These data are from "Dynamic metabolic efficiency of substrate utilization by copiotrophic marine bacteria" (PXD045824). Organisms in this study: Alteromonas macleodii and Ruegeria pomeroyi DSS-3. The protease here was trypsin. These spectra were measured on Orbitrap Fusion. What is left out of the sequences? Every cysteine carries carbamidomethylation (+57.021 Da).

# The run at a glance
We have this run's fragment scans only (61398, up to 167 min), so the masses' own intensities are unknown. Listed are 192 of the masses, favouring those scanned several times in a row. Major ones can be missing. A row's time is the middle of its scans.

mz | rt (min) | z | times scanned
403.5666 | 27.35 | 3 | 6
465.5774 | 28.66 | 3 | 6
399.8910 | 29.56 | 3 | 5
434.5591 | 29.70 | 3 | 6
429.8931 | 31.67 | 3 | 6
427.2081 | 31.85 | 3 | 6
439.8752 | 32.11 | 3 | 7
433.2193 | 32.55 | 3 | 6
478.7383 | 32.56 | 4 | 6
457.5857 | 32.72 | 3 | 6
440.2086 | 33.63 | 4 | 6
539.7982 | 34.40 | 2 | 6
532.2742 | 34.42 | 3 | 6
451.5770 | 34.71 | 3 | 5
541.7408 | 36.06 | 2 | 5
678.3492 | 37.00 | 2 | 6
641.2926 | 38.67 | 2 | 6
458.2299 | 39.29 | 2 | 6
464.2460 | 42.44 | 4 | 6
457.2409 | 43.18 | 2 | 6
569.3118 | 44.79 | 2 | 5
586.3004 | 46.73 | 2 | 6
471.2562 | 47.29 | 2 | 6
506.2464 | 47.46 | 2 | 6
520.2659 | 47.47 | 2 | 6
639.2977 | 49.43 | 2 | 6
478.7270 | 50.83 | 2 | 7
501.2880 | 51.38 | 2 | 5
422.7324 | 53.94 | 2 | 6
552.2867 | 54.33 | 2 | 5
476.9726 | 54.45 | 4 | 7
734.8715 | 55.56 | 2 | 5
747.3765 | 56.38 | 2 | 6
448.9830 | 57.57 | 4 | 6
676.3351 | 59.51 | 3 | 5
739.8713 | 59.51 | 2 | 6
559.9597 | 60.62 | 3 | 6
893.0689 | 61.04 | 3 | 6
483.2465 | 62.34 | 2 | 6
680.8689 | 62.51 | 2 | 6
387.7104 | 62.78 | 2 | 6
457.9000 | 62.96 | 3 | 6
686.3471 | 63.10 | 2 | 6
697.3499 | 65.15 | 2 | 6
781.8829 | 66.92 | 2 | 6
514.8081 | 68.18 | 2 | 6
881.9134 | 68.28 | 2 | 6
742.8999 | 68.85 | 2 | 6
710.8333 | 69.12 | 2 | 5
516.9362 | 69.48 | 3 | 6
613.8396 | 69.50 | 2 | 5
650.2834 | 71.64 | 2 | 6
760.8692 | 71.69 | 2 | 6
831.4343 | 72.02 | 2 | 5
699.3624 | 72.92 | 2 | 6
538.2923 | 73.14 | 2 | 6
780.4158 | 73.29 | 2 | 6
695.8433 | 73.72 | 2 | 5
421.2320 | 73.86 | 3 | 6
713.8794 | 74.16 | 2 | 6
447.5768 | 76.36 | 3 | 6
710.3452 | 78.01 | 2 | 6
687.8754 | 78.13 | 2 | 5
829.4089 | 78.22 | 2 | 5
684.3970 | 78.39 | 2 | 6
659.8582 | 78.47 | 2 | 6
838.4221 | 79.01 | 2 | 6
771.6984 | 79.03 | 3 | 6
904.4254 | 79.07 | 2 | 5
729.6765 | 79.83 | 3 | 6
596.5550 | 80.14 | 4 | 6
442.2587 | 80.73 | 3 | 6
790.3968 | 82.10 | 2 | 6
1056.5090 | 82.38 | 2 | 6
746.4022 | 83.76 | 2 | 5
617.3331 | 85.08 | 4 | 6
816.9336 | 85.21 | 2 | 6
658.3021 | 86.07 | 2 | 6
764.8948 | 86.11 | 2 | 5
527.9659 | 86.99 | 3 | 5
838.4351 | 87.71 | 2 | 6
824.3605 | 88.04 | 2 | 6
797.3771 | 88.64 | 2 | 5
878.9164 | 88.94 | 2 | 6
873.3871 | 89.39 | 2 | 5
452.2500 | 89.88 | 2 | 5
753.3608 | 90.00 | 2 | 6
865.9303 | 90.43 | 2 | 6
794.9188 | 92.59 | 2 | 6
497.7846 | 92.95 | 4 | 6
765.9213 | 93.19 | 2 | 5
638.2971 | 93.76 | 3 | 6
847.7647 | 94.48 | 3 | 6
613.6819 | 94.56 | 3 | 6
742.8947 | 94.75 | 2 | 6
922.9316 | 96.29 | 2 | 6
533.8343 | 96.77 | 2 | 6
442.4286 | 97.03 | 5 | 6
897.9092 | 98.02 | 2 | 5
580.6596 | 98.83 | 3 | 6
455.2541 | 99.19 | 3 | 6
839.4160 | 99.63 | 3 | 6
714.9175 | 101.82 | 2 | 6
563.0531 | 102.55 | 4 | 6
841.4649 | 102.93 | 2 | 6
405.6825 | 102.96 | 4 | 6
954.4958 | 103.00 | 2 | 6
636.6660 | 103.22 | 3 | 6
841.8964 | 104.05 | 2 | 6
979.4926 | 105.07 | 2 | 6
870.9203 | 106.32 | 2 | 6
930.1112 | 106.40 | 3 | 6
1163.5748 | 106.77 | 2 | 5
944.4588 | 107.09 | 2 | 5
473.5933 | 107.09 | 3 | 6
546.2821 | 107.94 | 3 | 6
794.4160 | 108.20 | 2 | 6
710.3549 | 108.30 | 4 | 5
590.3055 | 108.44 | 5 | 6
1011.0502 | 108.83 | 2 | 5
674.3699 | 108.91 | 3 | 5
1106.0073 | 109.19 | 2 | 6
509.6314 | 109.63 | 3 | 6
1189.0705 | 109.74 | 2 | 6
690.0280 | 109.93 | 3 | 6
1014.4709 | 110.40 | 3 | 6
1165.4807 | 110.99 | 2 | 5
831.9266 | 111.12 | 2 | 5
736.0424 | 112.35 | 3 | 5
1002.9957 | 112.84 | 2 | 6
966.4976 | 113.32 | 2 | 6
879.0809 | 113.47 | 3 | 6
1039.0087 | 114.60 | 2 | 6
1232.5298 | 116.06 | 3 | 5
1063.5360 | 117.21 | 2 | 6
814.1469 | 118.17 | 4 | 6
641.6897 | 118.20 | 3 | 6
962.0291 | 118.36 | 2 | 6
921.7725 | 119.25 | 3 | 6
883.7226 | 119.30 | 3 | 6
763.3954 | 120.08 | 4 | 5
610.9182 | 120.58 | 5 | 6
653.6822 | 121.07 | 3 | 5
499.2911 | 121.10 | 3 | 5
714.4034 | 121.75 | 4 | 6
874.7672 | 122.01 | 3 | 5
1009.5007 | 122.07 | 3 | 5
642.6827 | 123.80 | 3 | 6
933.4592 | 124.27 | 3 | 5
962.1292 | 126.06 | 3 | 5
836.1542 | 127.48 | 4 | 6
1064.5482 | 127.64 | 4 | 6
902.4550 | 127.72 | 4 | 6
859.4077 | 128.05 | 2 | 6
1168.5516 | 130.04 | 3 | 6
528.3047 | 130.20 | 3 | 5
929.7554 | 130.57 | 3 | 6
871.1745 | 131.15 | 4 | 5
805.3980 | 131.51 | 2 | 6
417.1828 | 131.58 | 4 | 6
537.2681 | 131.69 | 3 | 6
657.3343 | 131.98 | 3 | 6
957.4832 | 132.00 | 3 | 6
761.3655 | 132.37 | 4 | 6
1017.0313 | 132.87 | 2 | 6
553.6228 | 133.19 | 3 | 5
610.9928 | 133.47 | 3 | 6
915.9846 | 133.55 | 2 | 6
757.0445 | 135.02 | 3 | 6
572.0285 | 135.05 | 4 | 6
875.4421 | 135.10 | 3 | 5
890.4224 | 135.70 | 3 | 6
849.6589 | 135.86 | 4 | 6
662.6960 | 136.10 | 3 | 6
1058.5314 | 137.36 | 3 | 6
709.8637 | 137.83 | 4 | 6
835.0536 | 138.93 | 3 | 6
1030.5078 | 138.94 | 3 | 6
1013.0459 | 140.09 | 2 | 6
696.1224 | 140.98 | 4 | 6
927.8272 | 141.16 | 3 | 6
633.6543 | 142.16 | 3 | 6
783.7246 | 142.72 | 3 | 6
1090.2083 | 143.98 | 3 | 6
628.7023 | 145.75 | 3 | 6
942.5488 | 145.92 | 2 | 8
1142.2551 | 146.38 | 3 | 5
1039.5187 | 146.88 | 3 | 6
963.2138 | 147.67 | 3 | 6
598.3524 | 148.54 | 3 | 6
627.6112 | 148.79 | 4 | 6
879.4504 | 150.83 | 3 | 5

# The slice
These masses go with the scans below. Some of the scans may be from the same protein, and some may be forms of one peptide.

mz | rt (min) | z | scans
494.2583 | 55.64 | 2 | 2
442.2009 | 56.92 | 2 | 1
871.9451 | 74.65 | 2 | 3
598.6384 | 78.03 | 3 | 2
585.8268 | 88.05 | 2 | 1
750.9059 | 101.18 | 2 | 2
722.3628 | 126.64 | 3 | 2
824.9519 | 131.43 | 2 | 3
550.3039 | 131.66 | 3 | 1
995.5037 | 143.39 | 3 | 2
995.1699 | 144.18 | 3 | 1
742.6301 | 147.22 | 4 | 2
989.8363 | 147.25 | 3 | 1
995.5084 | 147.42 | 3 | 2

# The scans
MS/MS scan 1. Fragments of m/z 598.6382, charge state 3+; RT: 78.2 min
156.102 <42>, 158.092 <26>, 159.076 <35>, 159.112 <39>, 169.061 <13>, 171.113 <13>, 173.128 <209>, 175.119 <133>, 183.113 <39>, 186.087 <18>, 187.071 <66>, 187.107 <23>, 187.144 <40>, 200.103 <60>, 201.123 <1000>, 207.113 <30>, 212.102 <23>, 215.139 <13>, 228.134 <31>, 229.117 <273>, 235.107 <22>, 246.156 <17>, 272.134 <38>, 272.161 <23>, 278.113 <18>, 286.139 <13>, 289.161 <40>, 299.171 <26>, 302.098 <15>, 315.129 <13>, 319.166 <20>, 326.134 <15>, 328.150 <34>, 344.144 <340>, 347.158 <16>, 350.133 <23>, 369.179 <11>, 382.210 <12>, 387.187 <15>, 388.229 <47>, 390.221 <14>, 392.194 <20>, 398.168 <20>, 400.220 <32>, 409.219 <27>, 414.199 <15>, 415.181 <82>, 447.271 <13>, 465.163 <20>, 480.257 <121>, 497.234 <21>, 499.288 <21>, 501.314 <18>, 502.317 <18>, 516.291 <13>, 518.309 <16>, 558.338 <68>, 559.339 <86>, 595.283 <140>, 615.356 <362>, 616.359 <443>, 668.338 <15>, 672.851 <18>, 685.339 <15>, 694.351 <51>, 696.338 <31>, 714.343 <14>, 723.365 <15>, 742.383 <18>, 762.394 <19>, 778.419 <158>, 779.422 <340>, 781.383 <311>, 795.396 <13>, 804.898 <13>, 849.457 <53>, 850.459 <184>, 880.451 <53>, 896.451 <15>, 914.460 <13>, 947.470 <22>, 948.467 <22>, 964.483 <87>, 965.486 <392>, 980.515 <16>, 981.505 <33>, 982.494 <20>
Call: TVAQVGEQTVSVDAYAR
Conf.: confident, 99%
Protein: PpiC domain-containing protein (SPO2145, Q5LRI3)
Ions assigned:
mz,ion
175.119,y1
246.156,y2
409.219,y3
480.257,y4
595.283,y5
694.351,y6
781.383,y7
880.451,y8
981.505,y9
201.123,b2
272.161,b3
400.220,b4
499.288,b5
914.460,b9
158.092,y1-NH3
392.194,y3-NH3
183.113,b2-H2O
382.210,b4-H2O
795.396,b8-H2O
896.451,b9-H2O
173.128,a2
286.139,VGE internal
299.171,VAQ internal
315.129,GEQ internal
350.133,DAY internal
414.199,QVGE internal

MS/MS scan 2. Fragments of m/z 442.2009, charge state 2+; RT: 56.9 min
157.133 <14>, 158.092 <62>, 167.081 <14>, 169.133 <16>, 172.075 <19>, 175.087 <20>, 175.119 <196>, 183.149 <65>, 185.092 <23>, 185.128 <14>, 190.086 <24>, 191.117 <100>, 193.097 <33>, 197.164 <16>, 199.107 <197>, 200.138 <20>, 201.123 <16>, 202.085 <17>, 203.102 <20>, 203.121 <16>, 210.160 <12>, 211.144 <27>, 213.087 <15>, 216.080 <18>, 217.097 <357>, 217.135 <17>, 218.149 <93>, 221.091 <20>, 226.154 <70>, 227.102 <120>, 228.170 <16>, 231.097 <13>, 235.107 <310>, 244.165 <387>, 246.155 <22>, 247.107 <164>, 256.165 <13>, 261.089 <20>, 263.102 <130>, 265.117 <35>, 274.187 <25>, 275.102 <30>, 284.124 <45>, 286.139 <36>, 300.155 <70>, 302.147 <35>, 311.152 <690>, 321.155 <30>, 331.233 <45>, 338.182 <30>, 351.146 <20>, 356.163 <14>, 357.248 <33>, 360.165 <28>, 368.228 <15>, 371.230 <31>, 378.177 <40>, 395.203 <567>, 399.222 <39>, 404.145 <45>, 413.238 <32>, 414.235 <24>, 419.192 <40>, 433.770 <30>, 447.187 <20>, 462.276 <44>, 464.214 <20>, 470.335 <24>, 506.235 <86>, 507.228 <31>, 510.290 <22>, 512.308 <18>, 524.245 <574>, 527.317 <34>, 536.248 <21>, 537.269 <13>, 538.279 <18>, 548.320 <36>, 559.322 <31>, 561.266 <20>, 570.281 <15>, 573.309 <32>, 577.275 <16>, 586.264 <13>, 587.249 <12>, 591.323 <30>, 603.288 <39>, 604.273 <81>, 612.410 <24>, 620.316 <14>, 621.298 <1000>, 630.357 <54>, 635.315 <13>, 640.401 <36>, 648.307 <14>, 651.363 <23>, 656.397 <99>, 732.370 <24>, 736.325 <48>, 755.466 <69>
Call: FDPEGYR
Conf.: confident, 99%
Protein: PpiC domain-containing protein (SPO2145, Q5LRI3)
Ions assigned:
mz,ion
175.119,y1
338.182,y2
395.203,y3
524.245,y4
621.298,y5
311.152,y5^2+
736.325,y6
263.102,b2
158.092,y1-NH3
321.155,y2-NH3
378.177,y3-NH3
506.235,y4-H2O
603.288,y5-H2O
604.273,y5-NH3
302.147,y5-H2O^2+
235.107,a2
185.092,DP-CO internal
193.097,GY-CO internal
199.107,PE-CO internal
213.087,DP internal
221.091,GY internal
227.102,PE internal
284.124,PEG internal
447.187,PEGY internal
Likely interfering peptide: KVADILPK/2 at m/z 442.28, with b2 228.170, y2 244.165, y3 357.248, b4 414.235, y4 470.335, b5 527.317, b6 640.401, y6 656.397, y7 755.466

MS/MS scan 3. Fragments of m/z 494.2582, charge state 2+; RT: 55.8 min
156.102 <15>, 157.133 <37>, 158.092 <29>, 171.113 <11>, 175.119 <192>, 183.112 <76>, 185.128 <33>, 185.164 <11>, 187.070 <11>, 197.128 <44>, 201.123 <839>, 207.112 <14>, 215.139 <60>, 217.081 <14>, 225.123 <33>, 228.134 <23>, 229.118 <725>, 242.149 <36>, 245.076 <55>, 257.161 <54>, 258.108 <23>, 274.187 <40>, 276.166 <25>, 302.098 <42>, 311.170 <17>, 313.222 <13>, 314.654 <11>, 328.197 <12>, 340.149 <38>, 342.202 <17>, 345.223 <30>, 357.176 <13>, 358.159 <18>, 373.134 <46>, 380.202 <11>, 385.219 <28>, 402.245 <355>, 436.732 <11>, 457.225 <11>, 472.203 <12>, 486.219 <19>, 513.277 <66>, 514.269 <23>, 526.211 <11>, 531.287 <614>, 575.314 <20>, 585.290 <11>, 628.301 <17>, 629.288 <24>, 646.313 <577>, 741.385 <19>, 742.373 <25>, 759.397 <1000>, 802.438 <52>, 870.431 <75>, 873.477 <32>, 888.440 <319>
Call: VELDEGAVR
Conf.: confident, 99%
Protein: PpiC domain-containing protein (SPO2145, Q5LRI3)
Ions assigned:
mz,ion
175.119,y1
274.187,y2
345.223,y3
402.245,y4
531.287,y5
646.313,y6
759.397,y7
380.202,y7^2+
888.440,y8
229.118,b2
342.202,b3
457.225,b4
158.092,y1-NH3
257.161,y2-NH3
328.197,y3-NH3
385.219,y4-NH3
513.277,y5-H2O
628.301,y6-H2O
629.288,y6-NH3
314.654,y6-H2O^2+
741.385,y7-H2O
742.373,y7-NH3
870.431,y8-H2O
201.123,a2
171.113,AV internal
187.070,EG internal
217.081,DE-CO internal
228.134,GAV internal
245.076,DE internal
258.108,EGA internal
302.098,DEG internal
340.149,ELD-H2O internal
357.176,EGAV internal
358.159,ELD internal
373.134,DEGA internal

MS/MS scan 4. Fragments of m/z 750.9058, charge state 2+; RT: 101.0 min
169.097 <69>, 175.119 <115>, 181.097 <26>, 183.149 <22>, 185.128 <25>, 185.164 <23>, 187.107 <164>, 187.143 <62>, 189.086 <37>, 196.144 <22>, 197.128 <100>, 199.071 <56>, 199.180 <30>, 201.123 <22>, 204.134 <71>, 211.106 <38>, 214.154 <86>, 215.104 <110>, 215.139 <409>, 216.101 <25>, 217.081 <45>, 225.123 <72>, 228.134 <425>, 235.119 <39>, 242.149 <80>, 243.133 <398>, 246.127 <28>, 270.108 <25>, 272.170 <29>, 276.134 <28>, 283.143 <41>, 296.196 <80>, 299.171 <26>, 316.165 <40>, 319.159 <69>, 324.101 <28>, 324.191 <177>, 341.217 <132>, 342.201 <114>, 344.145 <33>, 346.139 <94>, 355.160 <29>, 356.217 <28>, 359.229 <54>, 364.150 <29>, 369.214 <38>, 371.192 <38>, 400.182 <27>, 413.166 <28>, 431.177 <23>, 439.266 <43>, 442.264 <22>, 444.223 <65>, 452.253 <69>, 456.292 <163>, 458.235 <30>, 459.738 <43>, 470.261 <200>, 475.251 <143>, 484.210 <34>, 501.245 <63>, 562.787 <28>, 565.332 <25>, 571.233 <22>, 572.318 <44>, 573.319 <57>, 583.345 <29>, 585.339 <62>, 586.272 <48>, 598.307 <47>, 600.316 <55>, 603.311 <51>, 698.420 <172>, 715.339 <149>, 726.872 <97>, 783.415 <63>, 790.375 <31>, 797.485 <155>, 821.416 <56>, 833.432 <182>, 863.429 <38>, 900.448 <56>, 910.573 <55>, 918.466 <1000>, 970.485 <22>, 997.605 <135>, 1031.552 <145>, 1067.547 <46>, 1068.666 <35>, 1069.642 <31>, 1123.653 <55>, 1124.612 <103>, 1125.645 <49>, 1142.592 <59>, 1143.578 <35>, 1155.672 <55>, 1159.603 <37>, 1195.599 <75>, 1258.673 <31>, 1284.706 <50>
Call: EIVQIPAFQGVDGK
Conf.: confident, 99%
Protein: PpiC domain-containing protein (SPO2145, Q5LRI3)
Ions assigned:
mz,ion
204.134,y2
319.159,y3
475.251,y5
603.311,y6
821.416,y8
918.466,y9
459.738,y9^2+
1031.552,y10
1159.603,y11
1258.673,y12
243.133,b2
342.201,b3
470.261,b4
583.345,b5
187.107,y2-NH3
900.448,y9-H2O
1142.592,y11-NH3
225.123,b2-H2O
324.191,b3-H2O
452.253,b4-H2O
565.332,b5-H2O
215.139,a2
442.264,a4
169.097,PA internal
214.154,QI-CO internal
228.134,VQ internal
242.149,QI internal
276.134,FQ internal
316.165,PAF internal
341.217,IVQ internal
400.182,QGVD internal
444.223,PAFQ internal
501.245,PAFQG internal
600.316,PAFQGV internal
Likely interfering peptide: DVESASLVIEPLAR/2 at m/z 749.91, with y1 175.119, b2 215.104, b3 344.145, b4 431.177, y4 456.292, y5 585.339, y6 698.420, y7 797.485, y8 910.573, y9 997.605, y11 1155.672, y12 1284.706

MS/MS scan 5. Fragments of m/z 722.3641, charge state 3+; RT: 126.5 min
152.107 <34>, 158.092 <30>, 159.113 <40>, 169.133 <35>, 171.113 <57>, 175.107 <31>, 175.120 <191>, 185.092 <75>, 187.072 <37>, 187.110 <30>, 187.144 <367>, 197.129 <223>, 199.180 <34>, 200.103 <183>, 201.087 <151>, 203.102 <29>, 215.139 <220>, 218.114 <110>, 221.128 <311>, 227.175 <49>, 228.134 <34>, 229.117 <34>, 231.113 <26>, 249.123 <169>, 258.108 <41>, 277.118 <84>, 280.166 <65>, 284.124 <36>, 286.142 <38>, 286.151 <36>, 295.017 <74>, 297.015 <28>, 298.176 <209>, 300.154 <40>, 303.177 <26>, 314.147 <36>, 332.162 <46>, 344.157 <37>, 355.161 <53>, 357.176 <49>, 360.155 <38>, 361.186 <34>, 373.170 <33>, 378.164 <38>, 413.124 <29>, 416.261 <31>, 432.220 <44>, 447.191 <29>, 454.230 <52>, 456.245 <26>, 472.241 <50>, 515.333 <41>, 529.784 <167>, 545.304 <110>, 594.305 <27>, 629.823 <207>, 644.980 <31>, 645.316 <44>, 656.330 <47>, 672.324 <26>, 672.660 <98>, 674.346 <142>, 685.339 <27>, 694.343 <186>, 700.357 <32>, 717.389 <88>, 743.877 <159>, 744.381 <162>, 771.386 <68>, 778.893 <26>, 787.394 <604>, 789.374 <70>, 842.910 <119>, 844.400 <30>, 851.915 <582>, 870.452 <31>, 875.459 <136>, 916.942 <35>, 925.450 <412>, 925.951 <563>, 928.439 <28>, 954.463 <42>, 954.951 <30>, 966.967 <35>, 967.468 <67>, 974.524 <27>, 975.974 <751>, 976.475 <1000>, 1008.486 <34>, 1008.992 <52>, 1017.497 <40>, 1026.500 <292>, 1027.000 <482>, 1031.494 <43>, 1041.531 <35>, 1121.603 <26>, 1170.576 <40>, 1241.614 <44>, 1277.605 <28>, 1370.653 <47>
Call: ITTFESVEAELRDELAGER
Conf.: confident, 99%
Protein: PpiC domain-containing protein (SPO2145, Q5LRI3)
Ions assigned:
mz,ion
175.120,y1
361.186,y3
432.220,y4
545.304,y5
674.346,y6
789.374,y7
529.784,y9^2+
594.305,y10^2+
629.823,y11^2+
694.343,y12^2+
743.877,y13^2+
787.394,y14^2+
851.915,y15^2+
925.450,y16^2+
975.974,y17^2+
1026.500,y18^2+
215.139,b2
158.092,y1-NH3
286.151,y2-H2O
344.157,y3-NH3
656.330,y6-H2O
928.439,y8-NH3
1041.531,y9-NH3
1170.576,y10-NH3
1241.614,y11-NH3
1370.653,y12-NH3
685.339,y12-H2O^2+
842.910,y15-H2O^2+
916.942,y16-NH3^2+
966.967,y17-H2O^2+
967.468,y17-NH3^2+
1017.497,y18-H2O^2+
197.129,b2-H2O
298.176,b3-H2O
187.144,a2
159.113,SV-CO internal
175.107,TT-CO internal
185.092,TT-H2O internal
187.072,GE internal
187.110,SV internal
201.087,EA internal
203.102,TT internal
221.128,TF-CO internal
229.117,VE internal
231.113,TF-H2O internal
249.123,TF internal
258.108,AGE internal
277.118,FE internal
300.154,VEA internal
360.155,TFE-H2O internal
378.164,TFE internal
744.381,y13^2+ isotope
925.951,y16^2+ isotope
976.475,y17^2+ isotope
1027.000,y18^2+ isotope

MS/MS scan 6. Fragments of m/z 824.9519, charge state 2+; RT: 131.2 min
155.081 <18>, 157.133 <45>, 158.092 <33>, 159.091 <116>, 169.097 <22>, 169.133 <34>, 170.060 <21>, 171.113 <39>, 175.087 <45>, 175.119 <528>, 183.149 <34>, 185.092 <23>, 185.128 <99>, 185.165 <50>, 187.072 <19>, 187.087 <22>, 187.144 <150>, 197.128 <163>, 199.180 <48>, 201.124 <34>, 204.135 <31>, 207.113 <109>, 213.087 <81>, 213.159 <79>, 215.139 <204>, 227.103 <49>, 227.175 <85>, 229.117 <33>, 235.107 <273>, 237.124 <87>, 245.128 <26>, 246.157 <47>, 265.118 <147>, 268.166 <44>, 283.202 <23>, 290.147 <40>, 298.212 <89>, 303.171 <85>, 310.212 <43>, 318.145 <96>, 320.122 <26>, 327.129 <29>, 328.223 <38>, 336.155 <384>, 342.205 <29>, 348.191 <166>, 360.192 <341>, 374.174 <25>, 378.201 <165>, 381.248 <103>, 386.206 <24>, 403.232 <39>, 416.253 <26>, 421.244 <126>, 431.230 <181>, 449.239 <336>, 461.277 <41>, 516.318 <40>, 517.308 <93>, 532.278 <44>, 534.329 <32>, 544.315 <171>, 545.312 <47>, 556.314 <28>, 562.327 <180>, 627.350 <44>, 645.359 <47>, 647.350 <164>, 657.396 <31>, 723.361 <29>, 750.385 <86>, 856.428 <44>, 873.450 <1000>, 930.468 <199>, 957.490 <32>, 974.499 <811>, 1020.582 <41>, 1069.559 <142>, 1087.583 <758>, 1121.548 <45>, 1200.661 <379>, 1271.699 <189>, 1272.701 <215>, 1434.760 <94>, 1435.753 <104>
Call: LTYALLTPEMLLDR
Conf.: confident, 99%
Protein: PpiC domain-containing protein (SPO2145, Q5LRI3)
Ions assigned:
mz,ion
175.119,y1
290.147,y2
403.232,y3
516.318,y4
647.350,y5
873.450,y7
974.499,y8
1087.583,y9
1200.661,y10
1271.699,y11
1434.760,y12
215.139,b2
378.201,b3
449.239,b4
562.327,b5
158.092,y1-NH3
386.206,y3-NH3
856.428,y7-NH3
1069.559,y9-H2O
627.350,y11-H2O^2+
197.128,b2-H2O
360.192,b3-H2O
431.230,b4-H2O
544.315,b5-H2O
657.396,b6-H2O
187.144,a2
421.244,a4
534.329,a5
157.133,AL-CO internal
185.128,AL internal
199.180,LL-CO internal
201.124,LD-CO internal
207.113,YA-CO internal
227.103,PE internal
227.175,LL internal
229.117,LD internal
235.107,YA internal
237.124,TY-CO internal
265.118,TY internal
298.212,ALL internal
310.212,LLT-H2O internal
318.145,TYA-H2O internal
328.223,LLT internal
336.155,TYA internal
342.205,LLD internal
348.191,YAL internal
374.174,EML internal
461.277,YALL internal
1272.701,y11 isotope
1435.753,y12 isotope

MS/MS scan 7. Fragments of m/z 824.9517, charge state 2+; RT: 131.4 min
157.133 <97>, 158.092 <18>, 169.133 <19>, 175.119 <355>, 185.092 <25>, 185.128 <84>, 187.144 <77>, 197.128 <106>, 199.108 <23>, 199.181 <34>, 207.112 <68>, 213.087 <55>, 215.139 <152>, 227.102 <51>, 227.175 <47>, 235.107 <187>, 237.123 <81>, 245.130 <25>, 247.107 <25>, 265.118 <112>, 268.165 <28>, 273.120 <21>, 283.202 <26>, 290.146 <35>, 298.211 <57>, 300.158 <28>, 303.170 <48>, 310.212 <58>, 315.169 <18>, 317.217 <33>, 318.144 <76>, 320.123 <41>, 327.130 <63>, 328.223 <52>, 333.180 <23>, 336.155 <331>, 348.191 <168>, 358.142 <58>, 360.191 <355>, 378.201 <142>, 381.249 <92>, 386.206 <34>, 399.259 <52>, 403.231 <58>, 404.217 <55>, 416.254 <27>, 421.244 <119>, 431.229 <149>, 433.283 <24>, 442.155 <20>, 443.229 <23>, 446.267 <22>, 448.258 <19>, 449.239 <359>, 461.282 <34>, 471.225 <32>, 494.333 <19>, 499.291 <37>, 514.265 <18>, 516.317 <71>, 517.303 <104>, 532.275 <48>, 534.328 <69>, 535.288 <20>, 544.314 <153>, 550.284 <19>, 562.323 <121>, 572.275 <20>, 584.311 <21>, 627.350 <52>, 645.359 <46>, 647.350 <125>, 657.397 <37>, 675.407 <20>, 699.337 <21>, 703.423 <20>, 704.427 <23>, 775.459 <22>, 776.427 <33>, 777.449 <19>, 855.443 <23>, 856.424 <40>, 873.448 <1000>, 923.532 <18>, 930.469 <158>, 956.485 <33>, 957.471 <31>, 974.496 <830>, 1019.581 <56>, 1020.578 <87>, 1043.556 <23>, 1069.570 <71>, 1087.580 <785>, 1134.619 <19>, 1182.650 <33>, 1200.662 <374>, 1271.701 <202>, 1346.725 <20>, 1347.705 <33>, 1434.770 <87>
The same precursor as scan 6 and at about the same time. Shared peaks include scan 6's y4, y5, y7, y8, y9, y10, y11 and y12.
Call: LTYALLTPEMLLDR
Conf.: confident, 99%
Protein: PpiC domain-containing protein (SPO2145, Q5LRI3)
Ions assigned:
mz,ion
175.119,y1
290.146,y2
403.231,y3
516.317,y4
647.350,y5
873.448,y7
974.496,y8
1087.580,y9
1200.662,y10
1271.701,y11
1434.770,y12
215.139,b2
378.201,b3
449.239,b4
562.323,b5
675.407,b6
158.092,y1-NH3
273.120,y2-NH3
386.206,y3-NH3
499.291,y4-NH3
855.443,y7-H2O
856.424,y7-NH3
956.485,y8-H2O
957.471,y8-NH3
1069.570,y9-H2O
535.288,y9-H2O^2+
1182.650,y10-H2O
627.350,y11-H2O^2+
197.128,b2-H2O
360.191,b3-H2O
431.229,b4-H2O
544.314,b5-H2O
657.397,b6-H2O
187.144,a2
421.244,a4
534.328,a5
157.133,AL-CO internal
185.128,AL internal
199.108,TP internal
199.181,LL-CO internal
207.112,YA-CO internal
227.102,PE internal
227.175,LL internal
235.107,YA internal
237.123,TY-CO internal
245.130,ML internal
247.107,TY-H2O internal
265.118,TY internal
298.211,ALL internal
310.212,LLT-H2O internal
318.144,TYA-H2O internal
328.223,LLT internal
336.155,TYA internal
348.191,YAL internal
358.142,PEM internal
399.259,ALLT internal
471.225,PEML internal
584.311,PEMLL internal
699.337,PEMLLD internal

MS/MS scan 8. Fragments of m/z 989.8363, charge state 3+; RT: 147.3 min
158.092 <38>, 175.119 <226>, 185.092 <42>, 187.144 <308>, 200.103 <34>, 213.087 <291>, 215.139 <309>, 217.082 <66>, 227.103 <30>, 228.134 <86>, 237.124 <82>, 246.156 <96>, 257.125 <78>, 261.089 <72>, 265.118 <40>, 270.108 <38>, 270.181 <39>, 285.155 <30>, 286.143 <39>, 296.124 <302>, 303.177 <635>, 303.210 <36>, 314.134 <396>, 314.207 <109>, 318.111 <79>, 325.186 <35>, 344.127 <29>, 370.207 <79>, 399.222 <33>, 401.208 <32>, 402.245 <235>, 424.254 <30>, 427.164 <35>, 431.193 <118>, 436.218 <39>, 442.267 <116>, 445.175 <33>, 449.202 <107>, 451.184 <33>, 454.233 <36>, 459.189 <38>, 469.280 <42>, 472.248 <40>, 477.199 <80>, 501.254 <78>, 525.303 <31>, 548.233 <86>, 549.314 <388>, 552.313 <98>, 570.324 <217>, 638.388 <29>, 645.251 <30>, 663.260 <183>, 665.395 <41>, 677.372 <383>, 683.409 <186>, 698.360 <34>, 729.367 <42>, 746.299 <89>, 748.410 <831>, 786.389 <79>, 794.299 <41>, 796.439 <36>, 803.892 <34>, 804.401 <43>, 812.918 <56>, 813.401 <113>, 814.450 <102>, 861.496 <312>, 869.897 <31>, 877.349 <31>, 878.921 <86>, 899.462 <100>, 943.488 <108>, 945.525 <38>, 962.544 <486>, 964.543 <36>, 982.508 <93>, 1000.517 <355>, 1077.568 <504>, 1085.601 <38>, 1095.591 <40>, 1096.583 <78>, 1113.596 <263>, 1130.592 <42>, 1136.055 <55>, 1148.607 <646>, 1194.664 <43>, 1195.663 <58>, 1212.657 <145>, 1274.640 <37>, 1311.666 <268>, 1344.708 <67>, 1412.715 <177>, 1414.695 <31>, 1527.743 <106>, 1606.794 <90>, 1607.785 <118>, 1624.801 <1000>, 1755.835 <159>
Call: TLVQGAIMEGLVMPDTYADTLAQFVGAR
Conf.: confident, 99%
Protein: PpiC domain-containing protein (SPO2145, Q5LRI3)
Ions assigned:
mz,ion
175.119,y1
246.156,y2
303.177,y3
402.245,y4
549.314,y5
677.372,y6
748.410,y7
861.496,y8
962.544,y9
1077.568,y10
1148.607,y11
1311.666,y12
1412.715,y13
1527.743,y14
1624.801,y15
1755.835,y16
215.139,b2
314.207,b3
442.267,b4
570.324,b6
683.409,b7
814.450,b8
943.488,b9
1000.517,b10
1113.596,b11
1212.657,b12
158.092,y1-NH3
1130.592,y11-H2O
1606.794,y15-H2O
803.892,y15-H2O^2+
424.254,b4-H2O
552.313,b6-H2O
665.395,b7-H2O
796.439,b8-H2O
982.508,b10-H2O
1095.591,b11-H2O
1194.664,b12-H2O
187.144,a2
1085.601,a11
185.092,PD-CO internal
200.103,AQ internal
213.087,PD internal
217.082,DT internal
228.134,VQ internal
237.124,TY-CO internal
257.125,QGA internal
261.089,ME internal
265.118,TY internal
270.181,GLV internal
285.155,VQG internal
296.124,PDT-H2O internal
314.134,PDT internal
318.111,MEG internal
344.127,MPD internal
370.207,QGAI internal
399.222,EGLV internal
431.193,IMEG internal
445.175,MPDT internal
451.184,DTYA internal
477.199,PDTY internal
548.233,PDTYA internal
663.260,PDTYAD internal
1195.663,b12-H2O isotope
1607.785,y15-H2O isotope

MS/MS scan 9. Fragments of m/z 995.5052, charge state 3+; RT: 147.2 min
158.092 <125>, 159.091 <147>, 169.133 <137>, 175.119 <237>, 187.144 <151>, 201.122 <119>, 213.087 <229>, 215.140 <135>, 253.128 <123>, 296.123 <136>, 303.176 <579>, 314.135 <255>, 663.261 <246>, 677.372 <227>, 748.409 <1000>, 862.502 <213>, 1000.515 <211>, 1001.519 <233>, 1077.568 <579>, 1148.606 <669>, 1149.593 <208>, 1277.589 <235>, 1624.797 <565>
Call: TLVQGAIMEGLVM(ox)PDTYADTLAQFVGAR as its M+1 isotope
Conf.: likely, 75%
Competing matches: TLVQGAIM(ox)EGLVMPDTYADTLAQFVGAR as its M+1 isotope [unlikely, 10%]
Too few site-determining ions to place the modification firmly.
Protein: PpiC domain-containing protein (SPO2145, Q5LRI3)
Ions assigned (top candidate):
mz,ion
175.119,y1
303.176,y3
677.372,y6
748.409,y7
1077.568,y10
1148.606,y11
1624.797,y15
215.140,b2
1000.515,b10
158.092,y1-NH3
187.144,a2
213.087,PD internal
296.123,PDT-H2O internal
314.135,PDT internal
663.261,PDTYAD internal
1001.519,b10 isotope

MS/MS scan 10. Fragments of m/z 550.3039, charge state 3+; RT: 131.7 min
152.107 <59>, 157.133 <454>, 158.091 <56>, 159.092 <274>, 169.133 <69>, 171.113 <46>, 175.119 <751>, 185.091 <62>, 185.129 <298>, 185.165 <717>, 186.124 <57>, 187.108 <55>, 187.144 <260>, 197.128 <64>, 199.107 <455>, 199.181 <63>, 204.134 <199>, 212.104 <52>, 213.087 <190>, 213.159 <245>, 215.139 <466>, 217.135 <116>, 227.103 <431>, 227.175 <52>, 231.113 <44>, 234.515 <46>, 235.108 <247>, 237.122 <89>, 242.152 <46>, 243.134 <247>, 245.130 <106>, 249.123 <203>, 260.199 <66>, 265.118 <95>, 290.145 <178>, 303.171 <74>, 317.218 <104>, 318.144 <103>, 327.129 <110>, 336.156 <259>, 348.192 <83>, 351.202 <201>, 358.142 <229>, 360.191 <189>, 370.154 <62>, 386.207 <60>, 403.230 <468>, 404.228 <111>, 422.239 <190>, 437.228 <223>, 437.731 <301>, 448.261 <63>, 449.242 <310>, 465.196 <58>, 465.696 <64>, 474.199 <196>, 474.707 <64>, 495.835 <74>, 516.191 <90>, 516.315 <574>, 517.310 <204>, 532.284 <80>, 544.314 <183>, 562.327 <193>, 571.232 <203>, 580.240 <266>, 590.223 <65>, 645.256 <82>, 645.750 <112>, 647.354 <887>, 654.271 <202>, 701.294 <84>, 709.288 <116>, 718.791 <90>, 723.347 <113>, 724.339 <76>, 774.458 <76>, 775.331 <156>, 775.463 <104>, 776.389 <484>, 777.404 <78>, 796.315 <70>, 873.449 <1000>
Same neutral mass as scan 6, in a different charge state and at about the same time. Recurring here: scan 6's b4, b5, y1, y2, y3, y4, y5 and y7.
Call: LTYALLTPEMLLDR
Conf.: confident, 99%
Protein: PpiC domain-containing protein (SPO2145, Q5LRI3)
Ions assigned:
mz,ion
175.119,y1
290.145,y2
403.230,y3
516.315,y4
647.354,y5
776.389,y6
873.449,y7
437.228,y7^2+
215.139,b2
449.242,b4
562.327,b5
158.091,y1-NH3
386.207,y3-NH3
197.128,b2-H2O
360.191,b3-H2O
544.314,b5-H2O
187.144,a2
318.144,TYA-H2O internal
336.156,TYA internal
348.192,YAL internal
358.142,PEM internal

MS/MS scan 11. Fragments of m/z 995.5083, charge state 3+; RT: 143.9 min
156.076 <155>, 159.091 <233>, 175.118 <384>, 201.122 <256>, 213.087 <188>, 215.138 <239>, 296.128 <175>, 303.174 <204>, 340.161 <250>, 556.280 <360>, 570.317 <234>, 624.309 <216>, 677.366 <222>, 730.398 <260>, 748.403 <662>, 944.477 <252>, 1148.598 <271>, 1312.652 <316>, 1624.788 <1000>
Call: TLVQGAIM(ox)EGLVMPDTYADTLAQFVGAR as its M+1 isotope
Conf.: possible, 45%
Competing matches: TLVQGAIMEGLVM(ox)PDTYADTLAQFVGAR as its M+1 isotope [possible, 45%]
Too few site-determining ions to place the modification firmly.
Protein: PpiC domain-containing protein (SPO2145, Q5LRI3)
Ions assigned (top candidate):
mz,ion
175.118,y1
303.174,y3
677.366,y6
748.403,y7
1148.598,y11
1624.788,y15
215.138,b2
570.317,b6
213.087,PD internal

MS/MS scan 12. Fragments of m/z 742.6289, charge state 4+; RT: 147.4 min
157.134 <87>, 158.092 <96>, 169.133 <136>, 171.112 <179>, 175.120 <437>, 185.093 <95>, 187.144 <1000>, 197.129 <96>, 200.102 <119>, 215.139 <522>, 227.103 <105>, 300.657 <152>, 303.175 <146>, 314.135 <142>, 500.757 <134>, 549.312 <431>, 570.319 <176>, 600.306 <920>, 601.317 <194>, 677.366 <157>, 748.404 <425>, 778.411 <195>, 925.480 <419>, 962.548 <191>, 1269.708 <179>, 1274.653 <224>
Same neutral mass as scan 8, at another charge and at about the same time. The peaks in common include scan 8's b2, b6, y1, y3, y5, y6, y7 and y9.
Call: TLVQGAIMEGLVMPDTYADTLAQFVGAR
Conf.: probable, 90%
Protein: PpiC domain-containing protein (SPO2145, Q5LRI3)
Ions assigned:
mz,ion
175.120,y1
303.175,y3
549.312,y5
677.366,y6
748.404,y7
962.548,y9
215.139,b2
570.319,b6
158.092,y1-NH3
197.129,b2-H2O
925.480,b9-H2O
187.144,a2
171.112,GL internal
200.102,AQ internal
314.135,PDT internal

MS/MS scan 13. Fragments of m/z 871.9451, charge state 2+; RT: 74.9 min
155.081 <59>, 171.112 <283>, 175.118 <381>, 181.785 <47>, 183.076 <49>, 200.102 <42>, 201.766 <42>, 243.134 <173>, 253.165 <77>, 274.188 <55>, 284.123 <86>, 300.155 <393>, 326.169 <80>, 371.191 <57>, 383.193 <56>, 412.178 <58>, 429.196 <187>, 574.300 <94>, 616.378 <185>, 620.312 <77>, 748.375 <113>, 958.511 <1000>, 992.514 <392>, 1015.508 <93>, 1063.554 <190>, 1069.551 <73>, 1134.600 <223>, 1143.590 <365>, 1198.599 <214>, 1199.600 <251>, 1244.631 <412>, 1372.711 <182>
Call: GIEAQTGQPLQMSQVR
Conf.: confident, 99%
Protein: PpiC domain-containing protein (SPO2145, Q5LRI3)
Ions assigned:
mz,ion
175.118,y1
274.188,y2
620.312,y5
748.375,y6
958.511,y8
1143.590,y10
1244.631,y11
171.112,b2
300.155,b3
371.191,b4
1069.551,y9-NH3
200.102,AQ internal
243.134,IE internal

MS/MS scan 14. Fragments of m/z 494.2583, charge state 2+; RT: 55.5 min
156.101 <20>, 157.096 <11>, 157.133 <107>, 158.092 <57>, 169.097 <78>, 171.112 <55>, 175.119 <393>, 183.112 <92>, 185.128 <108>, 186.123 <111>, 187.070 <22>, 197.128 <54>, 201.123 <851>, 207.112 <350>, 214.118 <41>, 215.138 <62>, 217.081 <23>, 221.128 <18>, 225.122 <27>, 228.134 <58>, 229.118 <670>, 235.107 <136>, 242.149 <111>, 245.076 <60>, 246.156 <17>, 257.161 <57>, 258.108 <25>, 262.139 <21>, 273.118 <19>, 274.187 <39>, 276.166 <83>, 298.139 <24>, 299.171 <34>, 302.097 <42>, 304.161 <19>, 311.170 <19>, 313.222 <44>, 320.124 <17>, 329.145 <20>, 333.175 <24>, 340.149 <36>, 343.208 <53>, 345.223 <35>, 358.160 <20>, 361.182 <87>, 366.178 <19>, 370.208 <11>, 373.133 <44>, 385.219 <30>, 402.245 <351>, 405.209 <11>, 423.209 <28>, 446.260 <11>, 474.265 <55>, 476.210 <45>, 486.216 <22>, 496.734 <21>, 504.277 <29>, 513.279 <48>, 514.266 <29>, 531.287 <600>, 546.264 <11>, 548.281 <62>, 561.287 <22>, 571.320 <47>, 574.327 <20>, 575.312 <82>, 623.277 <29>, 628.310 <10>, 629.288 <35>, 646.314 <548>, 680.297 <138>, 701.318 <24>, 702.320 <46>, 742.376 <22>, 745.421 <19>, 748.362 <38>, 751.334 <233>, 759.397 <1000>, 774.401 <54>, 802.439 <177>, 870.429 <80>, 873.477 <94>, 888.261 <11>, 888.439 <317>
The same precursor as scan 3 and at about the same time. Recurring here: that scan's y1, y2, y3, y4, y5, y6, y7 and y8.
Call: VELDEGAVR
Conf.: confident, 99%
Protein: PpiC domain-containing protein (SPO2145, Q5LRI3)
Ions assigned:
mz,ion
175.119,y1
274.187,y2
345.223,y3
402.245,y4
531.287,y5
646.314,y6
759.397,y7
888.439,y8
229.118,b2
158.092,y1-NH3
257.161,y2-NH3
385.219,y4-NH3
513.279,y5-H2O
628.310,y6-H2O
629.288,y6-NH3
742.376,y7-NH3
870.429,y8-H2O
201.123,a2
171.112,AV internal
187.070,EG internal
217.081,DE-CO internal
228.134,GAV internal
245.076,DE internal
258.108,EGA internal
302.097,DEG internal
340.149,ELD-H2O internal
358.160,ELD internal
373.133,DEGA internal

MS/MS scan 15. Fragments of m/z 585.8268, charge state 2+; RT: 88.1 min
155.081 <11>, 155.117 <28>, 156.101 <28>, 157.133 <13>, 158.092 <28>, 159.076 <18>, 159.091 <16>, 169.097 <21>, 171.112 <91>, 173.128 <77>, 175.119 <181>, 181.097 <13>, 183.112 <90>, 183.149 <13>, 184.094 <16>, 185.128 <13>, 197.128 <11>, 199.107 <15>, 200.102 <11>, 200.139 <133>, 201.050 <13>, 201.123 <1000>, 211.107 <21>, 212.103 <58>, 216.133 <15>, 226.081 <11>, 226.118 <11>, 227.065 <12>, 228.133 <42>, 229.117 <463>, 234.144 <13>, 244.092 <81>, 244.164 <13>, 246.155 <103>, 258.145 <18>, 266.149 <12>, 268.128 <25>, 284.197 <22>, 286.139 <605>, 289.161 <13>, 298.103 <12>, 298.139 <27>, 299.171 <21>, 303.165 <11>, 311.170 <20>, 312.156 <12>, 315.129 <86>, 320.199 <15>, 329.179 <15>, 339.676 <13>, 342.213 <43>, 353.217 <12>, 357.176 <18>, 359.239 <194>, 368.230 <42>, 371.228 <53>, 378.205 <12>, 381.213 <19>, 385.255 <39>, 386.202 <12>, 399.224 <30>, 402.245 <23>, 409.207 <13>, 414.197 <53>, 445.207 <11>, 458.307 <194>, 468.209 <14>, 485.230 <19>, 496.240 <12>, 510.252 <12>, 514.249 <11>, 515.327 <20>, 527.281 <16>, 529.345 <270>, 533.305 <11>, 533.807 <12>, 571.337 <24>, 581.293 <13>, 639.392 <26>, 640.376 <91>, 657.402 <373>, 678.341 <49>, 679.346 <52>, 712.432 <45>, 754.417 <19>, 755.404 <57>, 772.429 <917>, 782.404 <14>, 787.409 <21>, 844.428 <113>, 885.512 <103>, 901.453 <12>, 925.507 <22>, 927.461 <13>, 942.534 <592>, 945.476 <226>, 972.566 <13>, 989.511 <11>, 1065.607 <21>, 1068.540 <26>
Call: DLGIDQAVLAR
Conf.: confident, 99%
Protein: PpiC domain-containing protein (SPO2145, Q5LRI3)
Ions assigned:
mz,ion
175.119,y1
246.155,y2
359.239,y3
458.307,y4
529.345,y5
657.402,y6
772.429,y7
885.512,y8
942.534,y9
229.117,b2
286.139,b3
399.224,b4
514.249,b5
158.092,y1-NH3
342.213,y3-NH3
640.376,y6-NH3
754.417,y7-H2O
755.404,y7-NH3
378.205,y7-NH3^2+
211.107,b2-H2O
268.128,b3-H2O
381.213,b4-H2O
496.240,b5-H2O
201.123,a2
258.145,a3
371.228,a4
157.133,LA-CO internal
171.112,LG internal
185.128,LA internal
200.102,QA internal
244.092,DQ internal
284.197,LGI internal
299.171,QAV internal
315.129,DQA internal
357.176,IDQ internal
414.197,GIDQ internal

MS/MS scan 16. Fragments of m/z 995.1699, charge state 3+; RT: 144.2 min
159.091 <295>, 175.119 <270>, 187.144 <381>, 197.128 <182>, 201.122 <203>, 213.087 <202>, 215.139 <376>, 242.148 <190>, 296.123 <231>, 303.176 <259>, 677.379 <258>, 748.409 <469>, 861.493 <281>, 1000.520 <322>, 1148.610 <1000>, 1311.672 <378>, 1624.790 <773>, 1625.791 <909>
Against scan 8, this peptide measures about 16.00 Da heavier. Recurring here: scan 8's y1, y3, y6, y7, y8, y11, y12 and y15.
Call: TLVQGAIMEGLVM(ox)PDTYADTLAQFVGAR
Conf.: likely, 75%
Competing matches: TLVQGAIM(ox)EGLVMPDTYADTLAQFVGAR [unlikely, 15%]
Too few site-determining ions to place the modification firmly.
Protein: PpiC domain-containing protein (SPO2145, Q5LRI3)
Ions assigned (top candidate):
mz,ion
175.119,y1
303.176,y3
677.379,y6
748.409,y7
861.493,y8
1148.610,y11
1311.672,y12
1624.790,y15
215.139,b2
1000.520,b10
197.128,b2-H2O
187.144,a2
213.087,PD internal
242.148,GAI internal
1625.791,y15 isotope

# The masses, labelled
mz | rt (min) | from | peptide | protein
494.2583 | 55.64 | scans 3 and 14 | VELDEGAVR | PpiC domain-containing protein (Q5LRI3)
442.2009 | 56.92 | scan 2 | FDPEGYR | PpiC domain-containing protein (Q5LRI3)
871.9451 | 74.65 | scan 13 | GIEAQTGQPLQMSQVR | PpiC domain-containing protein (Q5LRI3)
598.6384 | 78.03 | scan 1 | TVAQVGEQTVSVDAYAR | PpiC domain-containing protein (Q5LRI3)
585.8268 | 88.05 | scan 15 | DLGIDQAVLAR | PpiC domain-containing protein (Q5LRI3)
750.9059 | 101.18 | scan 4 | EIVQIPAFQGVDGK | PpiC domain-containing protein (Q5LRI3)
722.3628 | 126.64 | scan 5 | ITTFESVEAELRDELAGER | PpiC domain-containing protein (Q5LRI3)
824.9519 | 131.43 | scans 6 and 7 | LTYALLTPEMLLDR | PpiC domain-containing protein (Q5LRI3)
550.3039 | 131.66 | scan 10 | LTYALLTPEMLLDR | PpiC domain-containing protein (Q5LRI3)
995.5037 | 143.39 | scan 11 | TLVQGAIM(ox)EGLVMPDTYADTLAQFVGAR as its M+1 isotope (site uncertain) | PpiC domain-containing protein (Q5LRI3)
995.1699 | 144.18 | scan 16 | TLVQGAIMEGLVM(ox)PDTYADTLAQFVGAR (site uncertain) | PpiC domain-containing protein (Q5LRI3)
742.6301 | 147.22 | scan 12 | TLVQGAIMEGLVMPDTYADTLAQFVGAR | PpiC domain-containing protein (Q5LRI3)
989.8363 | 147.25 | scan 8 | TLVQGAIMEGLVMPDTYADTLAQFVGAR | PpiC domain-containing protein (Q5LRI3)
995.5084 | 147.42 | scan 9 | TLVQGAIMEGLVM(ox)PDTYADTLAQFVGAR as its M+1 isotope (site uncertain) | PpiC domain-containing protein (Q5LRI3)

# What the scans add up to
- Scans 1, 2, 3, 4, 5, 6, 7, 8, 9, 10, 11, 12, 13, 14, 15 and 16: 9 peptides of PpiC domain-containing protein (SPO2145, Q5LRI3). These scans cover residues 38-54, 62-88, 114-134, 158-185, 229-251 and 356-374 of its 614 residues.